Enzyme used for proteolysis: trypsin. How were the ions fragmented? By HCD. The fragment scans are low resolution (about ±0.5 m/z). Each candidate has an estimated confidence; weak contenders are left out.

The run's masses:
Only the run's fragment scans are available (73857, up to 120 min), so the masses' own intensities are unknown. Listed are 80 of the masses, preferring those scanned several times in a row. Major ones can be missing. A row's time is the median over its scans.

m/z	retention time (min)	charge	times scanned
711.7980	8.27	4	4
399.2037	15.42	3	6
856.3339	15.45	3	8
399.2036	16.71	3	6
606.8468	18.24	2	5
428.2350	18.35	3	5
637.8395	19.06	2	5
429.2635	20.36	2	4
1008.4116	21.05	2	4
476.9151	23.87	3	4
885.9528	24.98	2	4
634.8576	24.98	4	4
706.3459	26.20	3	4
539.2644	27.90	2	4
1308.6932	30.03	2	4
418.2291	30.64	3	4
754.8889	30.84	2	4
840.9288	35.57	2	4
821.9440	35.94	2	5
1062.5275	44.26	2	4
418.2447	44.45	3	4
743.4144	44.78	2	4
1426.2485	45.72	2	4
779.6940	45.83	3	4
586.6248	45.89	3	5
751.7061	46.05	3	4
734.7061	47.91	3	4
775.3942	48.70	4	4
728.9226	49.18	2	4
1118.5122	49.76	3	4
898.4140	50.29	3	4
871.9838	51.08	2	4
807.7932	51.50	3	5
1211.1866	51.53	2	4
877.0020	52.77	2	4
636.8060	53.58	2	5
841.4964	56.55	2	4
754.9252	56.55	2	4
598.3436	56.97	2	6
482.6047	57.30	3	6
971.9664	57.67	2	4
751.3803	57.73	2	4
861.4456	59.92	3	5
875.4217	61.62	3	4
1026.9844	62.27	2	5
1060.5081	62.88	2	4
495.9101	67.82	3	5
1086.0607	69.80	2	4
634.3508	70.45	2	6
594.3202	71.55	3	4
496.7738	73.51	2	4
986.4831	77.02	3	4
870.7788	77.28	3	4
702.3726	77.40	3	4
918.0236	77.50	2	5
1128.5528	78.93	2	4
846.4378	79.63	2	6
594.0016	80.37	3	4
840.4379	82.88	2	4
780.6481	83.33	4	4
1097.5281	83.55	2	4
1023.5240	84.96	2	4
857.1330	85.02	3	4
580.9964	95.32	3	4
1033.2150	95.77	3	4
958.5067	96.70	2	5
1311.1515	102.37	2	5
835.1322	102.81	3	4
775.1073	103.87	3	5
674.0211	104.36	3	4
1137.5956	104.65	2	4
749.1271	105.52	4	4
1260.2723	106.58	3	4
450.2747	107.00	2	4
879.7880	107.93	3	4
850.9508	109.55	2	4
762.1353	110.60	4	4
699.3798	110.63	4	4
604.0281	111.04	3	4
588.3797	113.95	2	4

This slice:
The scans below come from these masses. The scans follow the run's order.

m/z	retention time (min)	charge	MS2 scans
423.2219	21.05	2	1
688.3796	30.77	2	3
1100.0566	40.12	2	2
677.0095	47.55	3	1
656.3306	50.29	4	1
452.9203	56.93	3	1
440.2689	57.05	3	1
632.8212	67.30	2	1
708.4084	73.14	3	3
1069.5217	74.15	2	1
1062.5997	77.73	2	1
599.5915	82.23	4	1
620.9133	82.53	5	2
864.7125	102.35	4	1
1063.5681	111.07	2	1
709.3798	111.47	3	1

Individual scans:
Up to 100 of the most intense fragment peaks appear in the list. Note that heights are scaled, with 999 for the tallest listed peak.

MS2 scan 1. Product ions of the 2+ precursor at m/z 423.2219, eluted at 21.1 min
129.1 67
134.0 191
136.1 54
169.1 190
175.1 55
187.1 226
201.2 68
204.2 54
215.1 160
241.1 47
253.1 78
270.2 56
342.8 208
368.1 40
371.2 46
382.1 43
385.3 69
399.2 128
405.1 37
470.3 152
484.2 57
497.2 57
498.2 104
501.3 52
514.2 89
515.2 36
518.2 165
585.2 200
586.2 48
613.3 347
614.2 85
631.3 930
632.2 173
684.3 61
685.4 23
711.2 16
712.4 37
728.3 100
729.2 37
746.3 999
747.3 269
Peaks accounted for: 134.0 (y1); 518.2 (y4); 631.3 (y5); 746.3 (y6); 215.1 (b2); 484.2 (b4); 613.3 (b5); 712.4 (b6); 501.3 (y4-NH3); 728.3 (y6-H2O); 187.1 (a2); 684.3 (a6); 614.2 (b5 M+1); 632.2 (y5 M+1); 747.3 (y6 M+1)
Peptide candidates:
#1 VDIREVD, probability 99%

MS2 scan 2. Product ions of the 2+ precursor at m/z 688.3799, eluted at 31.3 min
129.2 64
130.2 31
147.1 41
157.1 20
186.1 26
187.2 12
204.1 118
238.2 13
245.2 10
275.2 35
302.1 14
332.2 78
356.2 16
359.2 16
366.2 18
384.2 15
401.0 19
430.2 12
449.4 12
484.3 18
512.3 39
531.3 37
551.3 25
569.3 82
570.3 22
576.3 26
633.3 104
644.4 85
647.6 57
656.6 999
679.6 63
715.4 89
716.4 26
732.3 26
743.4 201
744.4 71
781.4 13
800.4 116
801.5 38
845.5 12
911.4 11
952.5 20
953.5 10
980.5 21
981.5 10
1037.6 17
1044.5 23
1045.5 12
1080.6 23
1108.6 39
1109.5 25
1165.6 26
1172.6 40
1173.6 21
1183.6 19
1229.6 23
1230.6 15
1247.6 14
Peaks accounted for: 147.1 (y1); 204.1 (y2); 275.2 (y3); 332.2 (y4); 576.3 (y6); 633.3 (y7); 732.3 (y8); 384.2 (b3); 531.3 (b4); 644.4 (b5); 743.4 (b6); 800.4 (b7); 1044.5 (b9); 551.3 (b10^2); 1172.6 (b11); 1229.6 (b12); 186.1 (y2-H2O); 356.2 (a3); 715.4 (a6 or y8-NH3); 679.6 (precursor-H2O^2); 744.4 (b6 M+1); 801.5 (b7 M+1); 1045.5 (b9 M+1); 1173.6 (b11 M+1); 1230.6 (b12 M+1)
Peptide candidates:
#1 RNIFLVGPM[Oxidation]GAGK, probability 99%

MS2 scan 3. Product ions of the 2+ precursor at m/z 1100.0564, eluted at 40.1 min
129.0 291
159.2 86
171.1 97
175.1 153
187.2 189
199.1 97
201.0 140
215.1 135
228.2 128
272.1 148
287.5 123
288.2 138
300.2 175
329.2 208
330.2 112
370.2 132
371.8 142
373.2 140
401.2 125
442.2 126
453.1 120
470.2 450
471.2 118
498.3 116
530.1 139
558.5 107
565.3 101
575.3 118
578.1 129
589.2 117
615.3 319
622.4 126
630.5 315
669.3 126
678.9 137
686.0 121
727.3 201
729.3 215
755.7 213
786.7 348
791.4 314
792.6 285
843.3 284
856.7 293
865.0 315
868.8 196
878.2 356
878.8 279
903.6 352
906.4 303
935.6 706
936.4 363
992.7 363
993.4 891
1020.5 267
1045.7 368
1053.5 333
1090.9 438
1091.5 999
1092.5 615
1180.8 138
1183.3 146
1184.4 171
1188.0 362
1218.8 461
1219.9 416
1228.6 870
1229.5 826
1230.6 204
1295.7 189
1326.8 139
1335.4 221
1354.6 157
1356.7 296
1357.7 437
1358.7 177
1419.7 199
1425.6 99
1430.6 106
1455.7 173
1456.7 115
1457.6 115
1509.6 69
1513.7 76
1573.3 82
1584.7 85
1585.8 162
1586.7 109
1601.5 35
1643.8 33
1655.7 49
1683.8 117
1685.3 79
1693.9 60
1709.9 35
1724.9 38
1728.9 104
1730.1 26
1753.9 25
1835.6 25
Peaks accounted for: 175.1 (y1); 272.1 (y2); 329.2 (y3); 791.4 (y7); 1020.5 (y9); 1091.5 (y10); 1228.6 (y11); 1356.7 (y12); 678.9 (y12^2); 1455.7 (y13); 1584.7 (y14); 1683.8 (y15); 878.2 (y16^2); 935.6 (y17^2); 993.4 (y18^2); 215.1 (b2); 330.2 (b3); 615.3 (b6); 843.3 (b8); 1509.6 (b14); 498.3 (b5-H2O); 727.3 (b7-NH3); 187.2 (a2); 1090.9 (precursor-H2O^2); 1092.5 (y10 M+1); 1229.5 (y11 M+1); 1456.7 (y13 M+1)
Peptide candidates:
#1 TLN[Deamidated]DAVEVKHADNTLTFGPR, probability 98%

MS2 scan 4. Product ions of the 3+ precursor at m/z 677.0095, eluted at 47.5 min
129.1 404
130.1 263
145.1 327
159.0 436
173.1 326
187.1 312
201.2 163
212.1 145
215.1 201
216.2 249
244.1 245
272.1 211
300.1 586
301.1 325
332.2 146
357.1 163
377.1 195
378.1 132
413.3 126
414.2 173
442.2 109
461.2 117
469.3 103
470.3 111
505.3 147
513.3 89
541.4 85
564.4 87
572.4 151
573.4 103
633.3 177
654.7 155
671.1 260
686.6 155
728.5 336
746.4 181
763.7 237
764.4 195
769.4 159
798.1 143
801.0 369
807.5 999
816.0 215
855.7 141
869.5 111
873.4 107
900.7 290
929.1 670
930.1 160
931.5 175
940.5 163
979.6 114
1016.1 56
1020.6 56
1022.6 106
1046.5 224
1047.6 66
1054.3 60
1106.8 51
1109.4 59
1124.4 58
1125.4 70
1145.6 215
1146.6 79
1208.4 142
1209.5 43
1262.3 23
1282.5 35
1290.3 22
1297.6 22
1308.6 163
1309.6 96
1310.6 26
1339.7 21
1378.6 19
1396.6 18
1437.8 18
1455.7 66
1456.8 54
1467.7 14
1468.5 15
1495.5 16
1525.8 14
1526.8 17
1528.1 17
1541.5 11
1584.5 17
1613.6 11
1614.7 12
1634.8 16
Peaks accounted for: 332.2 (y3); 461.2 (y4); 746.4 (y6); 931.5 (y8); 1046.5 (y9); 1145.6 (y10); 1308.6 (y11); 654.7 (y11^2); 1455.7 (y12); 728.5 (y12^2); 1526.8 (y13); 763.7 (y13^2); 807.5 (y14^2); 900.7 (y15^2); 929.1 (y16^2); 979.6 (y17^2); 173.1 (b2); 129.1 (y1-H2O); 564.4 (y10-H2O^2); 212.1 (b3-H2O); 633.3 (b12-H2O^2); 145.1 (a2); 671.1 (precursor-H2O^3); 159.0 (Imm-W); 1047.6 (y9 M+1); 1146.6 (y10 M+1); 1309.6 (y11 M+1); 1456.8 (y12 M+1)
Peptide candidates:
#1 ATGWSAFYVDGKWVEGKK, probability 99%

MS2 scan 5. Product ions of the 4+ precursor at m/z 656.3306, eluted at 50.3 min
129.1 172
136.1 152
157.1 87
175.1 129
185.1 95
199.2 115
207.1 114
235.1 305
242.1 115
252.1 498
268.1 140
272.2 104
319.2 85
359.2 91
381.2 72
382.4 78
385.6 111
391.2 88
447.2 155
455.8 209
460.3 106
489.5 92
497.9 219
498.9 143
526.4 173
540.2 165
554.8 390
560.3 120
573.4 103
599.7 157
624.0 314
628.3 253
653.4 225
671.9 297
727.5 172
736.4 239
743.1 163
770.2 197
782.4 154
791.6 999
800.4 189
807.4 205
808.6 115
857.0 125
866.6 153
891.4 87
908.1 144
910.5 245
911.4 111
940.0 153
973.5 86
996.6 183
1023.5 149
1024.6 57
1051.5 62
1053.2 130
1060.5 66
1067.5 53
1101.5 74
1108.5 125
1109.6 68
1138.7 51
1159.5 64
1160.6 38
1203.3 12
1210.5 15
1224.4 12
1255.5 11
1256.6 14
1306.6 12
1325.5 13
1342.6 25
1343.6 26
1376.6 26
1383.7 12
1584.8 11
Peaks accounted for: none made
Peptide candidates: unidentified

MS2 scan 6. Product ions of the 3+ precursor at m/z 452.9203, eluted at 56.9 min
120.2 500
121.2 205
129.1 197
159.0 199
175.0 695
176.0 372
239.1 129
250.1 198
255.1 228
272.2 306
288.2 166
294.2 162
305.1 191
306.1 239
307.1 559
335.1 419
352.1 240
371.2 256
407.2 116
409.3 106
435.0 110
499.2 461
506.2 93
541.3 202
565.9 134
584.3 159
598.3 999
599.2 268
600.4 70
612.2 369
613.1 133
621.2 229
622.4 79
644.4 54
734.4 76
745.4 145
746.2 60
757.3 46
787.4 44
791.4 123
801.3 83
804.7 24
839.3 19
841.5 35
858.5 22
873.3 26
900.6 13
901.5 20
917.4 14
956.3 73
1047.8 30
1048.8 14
Peaks accounted for: 175.0 (y1); 272.2 (y2); 371.2 (y3); 541.3 (y5); 598.3 (y6); 745.4 (y7); 858.5 (y8); 239.1 (b2); 352.1 (b3); 499.2 (b4); 250.1 (b4^2); 612.2 (b5); 307.1 (b5^2); 873.3 (b8); 255.1 (y2-NH3); 841.5 (y8-NH3); 599.2 (y6 M+1); 613.1 (b5 M+1); 746.2 (y7 M+1)
Peptide candidates:
#1 HTLM[Oxidation]LFGGIVPR, probability 99%

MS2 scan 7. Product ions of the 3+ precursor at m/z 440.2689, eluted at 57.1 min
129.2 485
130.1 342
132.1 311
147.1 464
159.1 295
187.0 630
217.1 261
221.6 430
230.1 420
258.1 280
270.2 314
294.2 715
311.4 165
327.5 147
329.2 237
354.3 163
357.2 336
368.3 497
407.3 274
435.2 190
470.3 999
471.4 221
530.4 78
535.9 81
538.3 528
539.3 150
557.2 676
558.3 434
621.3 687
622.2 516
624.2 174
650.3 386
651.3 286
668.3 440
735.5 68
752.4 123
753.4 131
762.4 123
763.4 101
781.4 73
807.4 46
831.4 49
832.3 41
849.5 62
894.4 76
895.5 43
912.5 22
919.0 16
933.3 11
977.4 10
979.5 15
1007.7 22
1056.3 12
Peaks accounted for: 147.1 (y1); 294.2 (y2); 407.3 (y3); 538.3 (y4); 752.4 (y6); 849.5 (y7); 270.2 (b2); 357.2 (b3); 470.3 (b4); 668.3 (b6); 781.4 (b7); 912.5 (b8); 129.2 (y1-H2O); 831.4 (y7-H2O); 894.4 (b8-H2O); 1007.7 (b9-H2O); 329.2 (a3); 471.4 (b4 M+1); 539.3 (y4 M+1)
Peptide candidates:
#1 IRSIPTIMIFK, probability 99%

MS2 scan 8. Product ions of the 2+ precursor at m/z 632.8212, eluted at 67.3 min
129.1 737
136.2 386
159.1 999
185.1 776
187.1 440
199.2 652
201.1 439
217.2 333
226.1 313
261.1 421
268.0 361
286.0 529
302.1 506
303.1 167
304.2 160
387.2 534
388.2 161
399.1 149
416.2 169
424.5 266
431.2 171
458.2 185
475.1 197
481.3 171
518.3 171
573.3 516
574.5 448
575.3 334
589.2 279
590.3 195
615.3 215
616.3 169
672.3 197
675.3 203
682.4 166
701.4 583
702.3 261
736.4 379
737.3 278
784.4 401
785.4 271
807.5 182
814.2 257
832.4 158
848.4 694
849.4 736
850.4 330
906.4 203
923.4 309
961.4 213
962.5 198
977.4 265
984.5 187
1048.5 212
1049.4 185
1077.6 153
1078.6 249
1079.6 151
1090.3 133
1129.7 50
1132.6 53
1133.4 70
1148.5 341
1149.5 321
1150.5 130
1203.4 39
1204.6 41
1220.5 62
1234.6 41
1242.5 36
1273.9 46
Peaks accounted for: 387.2 (y3); 573.3 (y4); 701.4 (y5); 848.4 (y6); 961.4 (y7); 481.3 (y7^2); 1048.5 (y8); 217.2 (b2); 1133.4 (b9); 1132.6 (y9-NH3); 286.0 (b3-H2O); 399.1 (b4-H2O); 675.3 (b6-NH3); 159.1 (Imm-W); 388.2 (y3 M+1); 702.3 (y5 M+1)
Peptide candidates:
#1 DTSIM[Oxidation]QWRVI, probability 99%

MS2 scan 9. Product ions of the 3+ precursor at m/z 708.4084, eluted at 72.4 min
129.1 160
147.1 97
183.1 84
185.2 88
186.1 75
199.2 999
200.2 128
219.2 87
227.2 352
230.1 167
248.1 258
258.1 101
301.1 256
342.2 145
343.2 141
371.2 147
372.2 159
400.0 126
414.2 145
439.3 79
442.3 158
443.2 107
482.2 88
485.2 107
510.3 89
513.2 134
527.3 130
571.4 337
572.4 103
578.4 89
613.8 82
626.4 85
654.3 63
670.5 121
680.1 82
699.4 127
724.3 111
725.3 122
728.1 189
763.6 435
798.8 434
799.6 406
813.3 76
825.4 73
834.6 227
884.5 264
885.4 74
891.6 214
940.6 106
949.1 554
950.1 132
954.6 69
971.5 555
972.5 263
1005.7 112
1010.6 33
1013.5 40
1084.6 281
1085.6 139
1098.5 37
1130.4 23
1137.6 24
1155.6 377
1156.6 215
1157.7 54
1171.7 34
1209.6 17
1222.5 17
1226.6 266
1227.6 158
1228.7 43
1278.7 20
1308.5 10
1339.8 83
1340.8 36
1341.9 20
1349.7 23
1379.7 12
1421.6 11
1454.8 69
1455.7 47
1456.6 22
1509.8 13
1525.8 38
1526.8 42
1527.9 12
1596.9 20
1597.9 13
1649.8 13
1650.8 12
Peaks accounted for: 147.1 (y1); 248.1 (y2); 571.4 (y5); 699.4 (y6); 414.2 (y7^2); 884.5 (y8); 971.5 (y9); 1084.6 (y10); 1155.6 (y11); 578.4 (y11^2); 1226.6 (y12); 613.8 (y12^2); 1339.8 (y13); 670.5 (y13^2); 1454.8 (y14); 728.1 (y14^2); 1525.8 (y15); 763.6 (y15^2); 1596.9 (y16); 798.8 (y16^2); 834.6 (y17^2); 891.6 (y18^2); 949.1 (y19^2); 1005.7 (y20^2); 227.2 (b2); 342.2 (b3); 485.2 (b10^2); 1649.8 (b17); 129.1 (y1-H2O); 230.1 (y2-H2O); 954.6 (y9-NH3); 1137.6 (y11-H2O); 439.3 (b4-NH3); 510.3 (b5-NH3); 1278.7 (b14-H2O); 199.2 (a2); 572.4 (y5 M+1); 885.4 (y8 M+1); 972.5 (y9 M+1); 1085.6 (y10 M+1); 1156.6 (y11 M+1); 1227.6 (y12 M+1); 1340.8 (y13 M+1); 1455.7 (y14 M+1); 1526.8 (y15 M+1); 1597.9 (y16 M+1); 1650.8 (b17 M+1)
Peptide candidates:
#1 LLDNAAADLAAISGQKPLITK, probability 99%

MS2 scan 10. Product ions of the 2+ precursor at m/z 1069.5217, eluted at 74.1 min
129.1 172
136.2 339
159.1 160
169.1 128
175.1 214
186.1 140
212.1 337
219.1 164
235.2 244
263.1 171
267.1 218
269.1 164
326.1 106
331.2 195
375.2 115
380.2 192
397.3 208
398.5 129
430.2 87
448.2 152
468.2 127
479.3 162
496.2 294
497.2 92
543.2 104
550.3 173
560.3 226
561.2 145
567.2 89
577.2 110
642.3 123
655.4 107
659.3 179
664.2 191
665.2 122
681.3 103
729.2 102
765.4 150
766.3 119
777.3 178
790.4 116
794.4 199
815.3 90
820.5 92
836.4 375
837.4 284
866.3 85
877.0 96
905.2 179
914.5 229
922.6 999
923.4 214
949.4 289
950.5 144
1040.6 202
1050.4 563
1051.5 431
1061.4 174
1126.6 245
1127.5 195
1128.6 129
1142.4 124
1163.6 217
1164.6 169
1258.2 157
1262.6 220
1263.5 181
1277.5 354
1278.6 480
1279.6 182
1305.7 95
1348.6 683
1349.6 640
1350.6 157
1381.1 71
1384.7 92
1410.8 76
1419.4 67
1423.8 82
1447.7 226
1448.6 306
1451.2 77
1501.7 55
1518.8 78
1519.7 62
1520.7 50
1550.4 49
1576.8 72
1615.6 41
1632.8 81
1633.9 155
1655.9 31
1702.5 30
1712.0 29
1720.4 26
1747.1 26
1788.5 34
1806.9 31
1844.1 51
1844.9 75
Peaks accounted for: 175.1 (y1); 448.2 (y3); 577.2 (y4); 664.2 (y5); 765.4 (y6); 836.4 (y7); 949.4 (y8); 1050.4 (y9); 1163.6 (y10); 1277.5 (y11); 1348.6 (y12); 1447.7 (y13); 1518.8 (y14); 1632.8 (y16); 1844.1 (y18); 922.6 (y18^2); 790.4 (b8); 430.2 (y3-H2O); 1501.7 (y14-NH3); 1615.6 (y16-NH3); 267.1 (a2); 159.1 (Imm-W); 950.5 (y8 M+1); 1051.5 (y9 M+1); 1164.6 (y10 M+1); 1349.6 (y12 M+1); 1519.7 (y14 M+1)
Peptide candidates:
#1 YMPNGGAVANITLATSESWR, probability 99%

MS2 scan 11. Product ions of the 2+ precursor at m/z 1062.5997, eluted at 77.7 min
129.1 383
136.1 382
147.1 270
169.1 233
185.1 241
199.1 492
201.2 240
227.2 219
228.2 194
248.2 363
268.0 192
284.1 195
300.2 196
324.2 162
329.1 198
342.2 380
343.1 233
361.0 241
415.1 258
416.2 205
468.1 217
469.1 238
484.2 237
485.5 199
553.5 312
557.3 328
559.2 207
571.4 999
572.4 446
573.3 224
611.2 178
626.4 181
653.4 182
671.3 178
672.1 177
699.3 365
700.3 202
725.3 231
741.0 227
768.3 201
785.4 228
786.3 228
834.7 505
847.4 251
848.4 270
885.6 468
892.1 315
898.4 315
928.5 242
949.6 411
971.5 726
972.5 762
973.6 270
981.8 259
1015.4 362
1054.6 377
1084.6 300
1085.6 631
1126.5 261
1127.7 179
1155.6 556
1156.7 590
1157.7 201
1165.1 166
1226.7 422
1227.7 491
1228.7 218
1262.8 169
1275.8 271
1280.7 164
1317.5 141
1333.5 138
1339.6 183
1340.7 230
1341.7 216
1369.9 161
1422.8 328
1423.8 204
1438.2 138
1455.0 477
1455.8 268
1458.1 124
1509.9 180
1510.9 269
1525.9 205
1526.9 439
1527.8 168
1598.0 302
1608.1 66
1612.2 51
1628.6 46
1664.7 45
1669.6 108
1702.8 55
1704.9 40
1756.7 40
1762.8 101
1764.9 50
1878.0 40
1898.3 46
Against scan 9, the neutral mass is about 0.98 Da heavier. Shared peaks include scan 9's y10, y11, y12, y14, y15, y17^2, y18^2 and y19^2.
Peaks accounted for: 147.1 (y1); 248.2 (y2); 571.4 (y5); 699.3 (y6); 971.5 (y9); 1084.6 (y10); 1155.6 (y11); 1226.7 (y12); 1455.0 (y14); 1525.9 (y15); 834.7 (y17^2); 892.1 (y18^2); 949.6 (y19^2); 227.2 (b2); 342.2 (b3); 785.4 (b8); 898.4 (b9); 129.1 (y1-H2O); 1764.9 (y18-H2O); 324.2 (b3-H2O); 653.4 (b7-NH3); 768.3 (b8-NH3); 199.1 (a2); 1054.6 (precursor-NH3^2); 572.4 (y5 M+1); 700.3 (y6 M+1); 1455.8 (y14 M+1)
Peptide candidates:
#1 LLDN[Deamidated]AAADLAAISGQKPLITK, probability 85%
#2 LLDNAAADLAAISGQ[Deamidated]KPLITK, probability 5%
Localization is not certain.

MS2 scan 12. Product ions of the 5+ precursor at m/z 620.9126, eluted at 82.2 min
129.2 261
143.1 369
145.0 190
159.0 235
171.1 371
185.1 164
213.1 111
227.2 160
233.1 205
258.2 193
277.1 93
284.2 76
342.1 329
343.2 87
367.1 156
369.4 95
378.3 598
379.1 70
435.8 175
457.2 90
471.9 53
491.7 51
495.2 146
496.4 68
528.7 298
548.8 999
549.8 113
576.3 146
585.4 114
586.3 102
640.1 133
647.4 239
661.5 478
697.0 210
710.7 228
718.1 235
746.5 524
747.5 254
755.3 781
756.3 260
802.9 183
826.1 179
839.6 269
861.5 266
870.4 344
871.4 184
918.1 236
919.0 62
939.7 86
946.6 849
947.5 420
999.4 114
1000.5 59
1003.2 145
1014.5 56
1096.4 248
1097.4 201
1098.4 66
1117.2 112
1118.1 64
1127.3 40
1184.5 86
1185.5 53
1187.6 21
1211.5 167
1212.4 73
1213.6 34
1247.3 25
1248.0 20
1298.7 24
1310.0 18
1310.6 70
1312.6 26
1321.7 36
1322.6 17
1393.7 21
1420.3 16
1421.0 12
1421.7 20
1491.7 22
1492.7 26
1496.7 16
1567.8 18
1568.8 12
Peaks accounted for: 367.1 (y3); 495.2 (y4); 755.3 (y6); 378.3 (y6^2); 870.4 (y7); 435.8 (y7^2); 999.4 (y8); 1096.4 (y9); 548.8 (y9^2); 1211.5 (y10); 1310.6 (y11); 1496.7 (y12); 1567.8 (y13); 171.1 (b2); 284.2 (b3); 576.3 (b10^2); 718.1 (b12^2); 802.9 (b14^2); 1003.2 (b17^2); 129.2 (y1-H2O); 143.1 (a2); 585.4 (a6); 159.0 (Imm-W); 756.3 (y6 M+1); 871.4 (y7 M+1); 1000.5 (y8 M+1); 1097.4 (y9 M+1); 1212.4 (y10 M+1); 1568.8 (y13 M+1)
Peptide candidates:
#1 IGLAEEIRHMFHVAWVDPEDPYKGYK, probability 99%

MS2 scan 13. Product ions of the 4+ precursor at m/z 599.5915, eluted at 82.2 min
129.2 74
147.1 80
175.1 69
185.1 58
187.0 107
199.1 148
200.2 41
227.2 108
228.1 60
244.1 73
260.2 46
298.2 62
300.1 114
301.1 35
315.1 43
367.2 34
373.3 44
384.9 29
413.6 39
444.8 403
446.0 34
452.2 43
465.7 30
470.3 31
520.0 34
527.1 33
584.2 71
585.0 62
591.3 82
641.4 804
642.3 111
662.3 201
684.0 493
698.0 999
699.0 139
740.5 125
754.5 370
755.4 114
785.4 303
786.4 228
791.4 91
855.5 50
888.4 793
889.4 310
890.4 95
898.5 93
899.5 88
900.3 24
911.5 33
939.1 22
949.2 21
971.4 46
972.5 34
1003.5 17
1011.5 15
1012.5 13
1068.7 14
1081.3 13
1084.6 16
Peaks accounted for: none made
Peptide candidates: none found

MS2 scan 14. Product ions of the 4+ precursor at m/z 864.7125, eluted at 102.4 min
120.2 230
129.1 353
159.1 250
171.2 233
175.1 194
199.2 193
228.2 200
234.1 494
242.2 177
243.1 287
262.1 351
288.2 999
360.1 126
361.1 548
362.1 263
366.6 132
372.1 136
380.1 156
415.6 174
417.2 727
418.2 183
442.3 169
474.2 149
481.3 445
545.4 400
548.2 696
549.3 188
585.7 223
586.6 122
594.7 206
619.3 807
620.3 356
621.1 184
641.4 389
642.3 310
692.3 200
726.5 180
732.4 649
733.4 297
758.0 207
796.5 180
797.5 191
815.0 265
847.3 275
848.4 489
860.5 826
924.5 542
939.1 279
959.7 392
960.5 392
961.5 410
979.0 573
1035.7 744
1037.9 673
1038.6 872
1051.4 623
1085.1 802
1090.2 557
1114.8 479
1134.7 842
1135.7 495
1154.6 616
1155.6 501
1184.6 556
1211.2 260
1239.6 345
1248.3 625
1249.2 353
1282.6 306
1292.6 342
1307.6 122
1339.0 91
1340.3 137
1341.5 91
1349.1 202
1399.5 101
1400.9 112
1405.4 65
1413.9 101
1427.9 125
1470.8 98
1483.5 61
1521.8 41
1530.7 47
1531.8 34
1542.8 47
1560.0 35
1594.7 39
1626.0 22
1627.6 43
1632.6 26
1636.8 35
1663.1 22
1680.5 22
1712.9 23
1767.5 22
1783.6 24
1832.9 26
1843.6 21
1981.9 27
Peaks accounted for: 175.1 (y1); 288.2 (y2); 1239.6 (y10); 1712.9 (y14); 979.0 (y16^2); 1035.7 (y17^2); 1085.1 (y18^2); 1134.7 (y19^2); 1184.6 (y20^2); 1340.3 (y23^2); 243.1 (b2); 380.1 (b3); 361.1 (b6^2); 545.4 (b10^2); 594.7 (b11^2); 1632.6 (b29-H2O^2); 692.3 (a6); 481.3 (b9^2 or y8^2); 848.4 (y7 or b8); 961.5 (y8 or b9); 1248.3 (y21^2 or b22^2); 860.5 (precursor-H2O^4); 120.2 (Imm-F)
Peptide candidates:
#1 QNHINLGAIQVVVLDEADRMYDLGFIKDIR, probability 99%

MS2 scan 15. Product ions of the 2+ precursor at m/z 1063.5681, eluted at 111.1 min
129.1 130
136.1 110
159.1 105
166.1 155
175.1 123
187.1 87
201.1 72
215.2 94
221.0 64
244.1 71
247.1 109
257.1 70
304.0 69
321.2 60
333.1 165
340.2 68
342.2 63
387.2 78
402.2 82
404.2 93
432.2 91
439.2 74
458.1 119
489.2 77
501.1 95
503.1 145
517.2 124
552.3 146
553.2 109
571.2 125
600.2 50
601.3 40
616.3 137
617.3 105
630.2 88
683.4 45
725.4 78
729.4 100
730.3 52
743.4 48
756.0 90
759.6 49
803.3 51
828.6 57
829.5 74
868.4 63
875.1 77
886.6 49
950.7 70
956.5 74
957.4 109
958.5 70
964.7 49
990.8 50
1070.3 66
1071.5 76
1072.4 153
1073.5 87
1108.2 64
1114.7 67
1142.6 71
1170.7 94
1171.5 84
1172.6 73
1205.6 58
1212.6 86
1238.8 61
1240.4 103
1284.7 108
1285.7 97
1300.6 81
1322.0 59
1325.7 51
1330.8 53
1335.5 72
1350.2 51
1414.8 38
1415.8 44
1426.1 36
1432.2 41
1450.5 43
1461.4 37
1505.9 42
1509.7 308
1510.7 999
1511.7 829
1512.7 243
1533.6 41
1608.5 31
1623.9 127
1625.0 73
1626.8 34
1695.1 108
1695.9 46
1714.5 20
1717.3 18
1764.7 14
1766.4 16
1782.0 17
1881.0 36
Peaks accounted for: 175.1 (y1); 402.2 (y3); 501.1 (y4); 630.2 (y5); 729.4 (y6); 828.6 (y7); 957.4 (y8); 1284.7 (y11); 1510.7 (y13); 756.0 (y13^2); 1623.9 (y14); 1695.1 (y15); 247.1 (b2); 304.0 (b3); 432.2 (b4); 503.1 (b5); 616.3 (b6); 404.2 (a4); 730.3 (y6 M+1); 958.5 (y8 M+1); 1285.7 (y11 M+1); 1511.7 (y13 M+1); 1625.0 (y14 M+1)
Peptide candidates:
#1 VM[Oxidation]GQALPELVDQ[Deamidated]VVEVVQR, probability 80%

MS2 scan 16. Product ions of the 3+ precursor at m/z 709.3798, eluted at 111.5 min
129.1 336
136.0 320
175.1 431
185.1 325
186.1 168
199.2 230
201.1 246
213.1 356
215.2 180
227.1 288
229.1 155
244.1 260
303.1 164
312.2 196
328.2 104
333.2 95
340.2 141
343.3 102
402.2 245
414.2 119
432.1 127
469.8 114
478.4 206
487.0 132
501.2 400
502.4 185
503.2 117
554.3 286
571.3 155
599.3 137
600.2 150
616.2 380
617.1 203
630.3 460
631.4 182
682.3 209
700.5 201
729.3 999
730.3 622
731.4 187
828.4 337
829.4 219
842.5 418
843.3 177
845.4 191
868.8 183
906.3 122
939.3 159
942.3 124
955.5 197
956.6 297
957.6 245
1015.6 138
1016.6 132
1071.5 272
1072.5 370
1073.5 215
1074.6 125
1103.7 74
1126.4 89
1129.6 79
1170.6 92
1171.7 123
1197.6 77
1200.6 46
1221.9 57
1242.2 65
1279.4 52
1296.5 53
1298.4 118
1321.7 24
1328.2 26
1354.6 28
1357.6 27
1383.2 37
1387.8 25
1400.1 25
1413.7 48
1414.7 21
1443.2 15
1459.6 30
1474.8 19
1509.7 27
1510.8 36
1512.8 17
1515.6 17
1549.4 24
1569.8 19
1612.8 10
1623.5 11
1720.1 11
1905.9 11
Peaks accounted for: 175.1 (y1); 303.1 (y2); 402.2 (y3); 501.2 (y4); 630.3 (y5); 729.3 (y6); 828.4 (y7); 1072.5 (y9); 1171.7 (y10); 1413.7 (y12); 1510.8 (y13); 432.1 (b4); 616.2 (b6); 842.5 (b8); 955.5 (b9); 478.4 (b9^2); 1298.4 (b12); 229.1 (b2-H2O); 414.2 (b4-H2O); 599.3 (b6-NH3); 617.1 (b6 M+1); 631.4 (y5 M+1); 829.4 (y7 M+1); 843.3 (b8 M+1); 1073.5 (y9 M+1); 1414.7 (y12 M+1)
Peptide candidates:
#1 VM[Oxidation]GQALPELVDQ[Deamidated]VVEVVQR, probability 85%
#2 VM[Oxidation]GQALPELVDQVVEVVQR isolated at M+1, probability 5%
A deamidated peptide is hard to tell from a heavier isotope of the unmodified one.

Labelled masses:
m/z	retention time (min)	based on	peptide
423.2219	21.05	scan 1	VDIREVD
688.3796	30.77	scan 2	RNIFLVGPM[Oxidation]GAGK
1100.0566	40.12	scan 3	TLN[Deamidated]DAVEVKHADNTLTFGPR
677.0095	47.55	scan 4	ATGWSAFYVDGKWVEGKK
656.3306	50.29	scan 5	unknown
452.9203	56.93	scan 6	HTLM[Oxidation]LFGGIVPR
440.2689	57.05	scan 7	IRSIPTIMIFK
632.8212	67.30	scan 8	DTSIM[Oxidation]QWRVI
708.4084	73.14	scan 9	LLDNAAADLAAISGQKPLITK
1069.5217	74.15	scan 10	YMPNGGAVANITLATSESWR
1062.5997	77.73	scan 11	LLDN[Deamidated]AAADLAAISGQKPLITK (site uncertain)
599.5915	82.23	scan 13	unknown
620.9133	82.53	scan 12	IGLAEEIRHMFHVAWVDPEDPYKGYK
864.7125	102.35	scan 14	QNHINLGAIQVVVLDEADRMYDLGFIKDIR
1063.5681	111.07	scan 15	VM[Oxidation]GQALPELVDQ[Deamidated]VVEVVQR (uncertain)
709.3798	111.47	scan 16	VM[Oxidation]GQALPELVDQ[Deamidated]VVEVVQR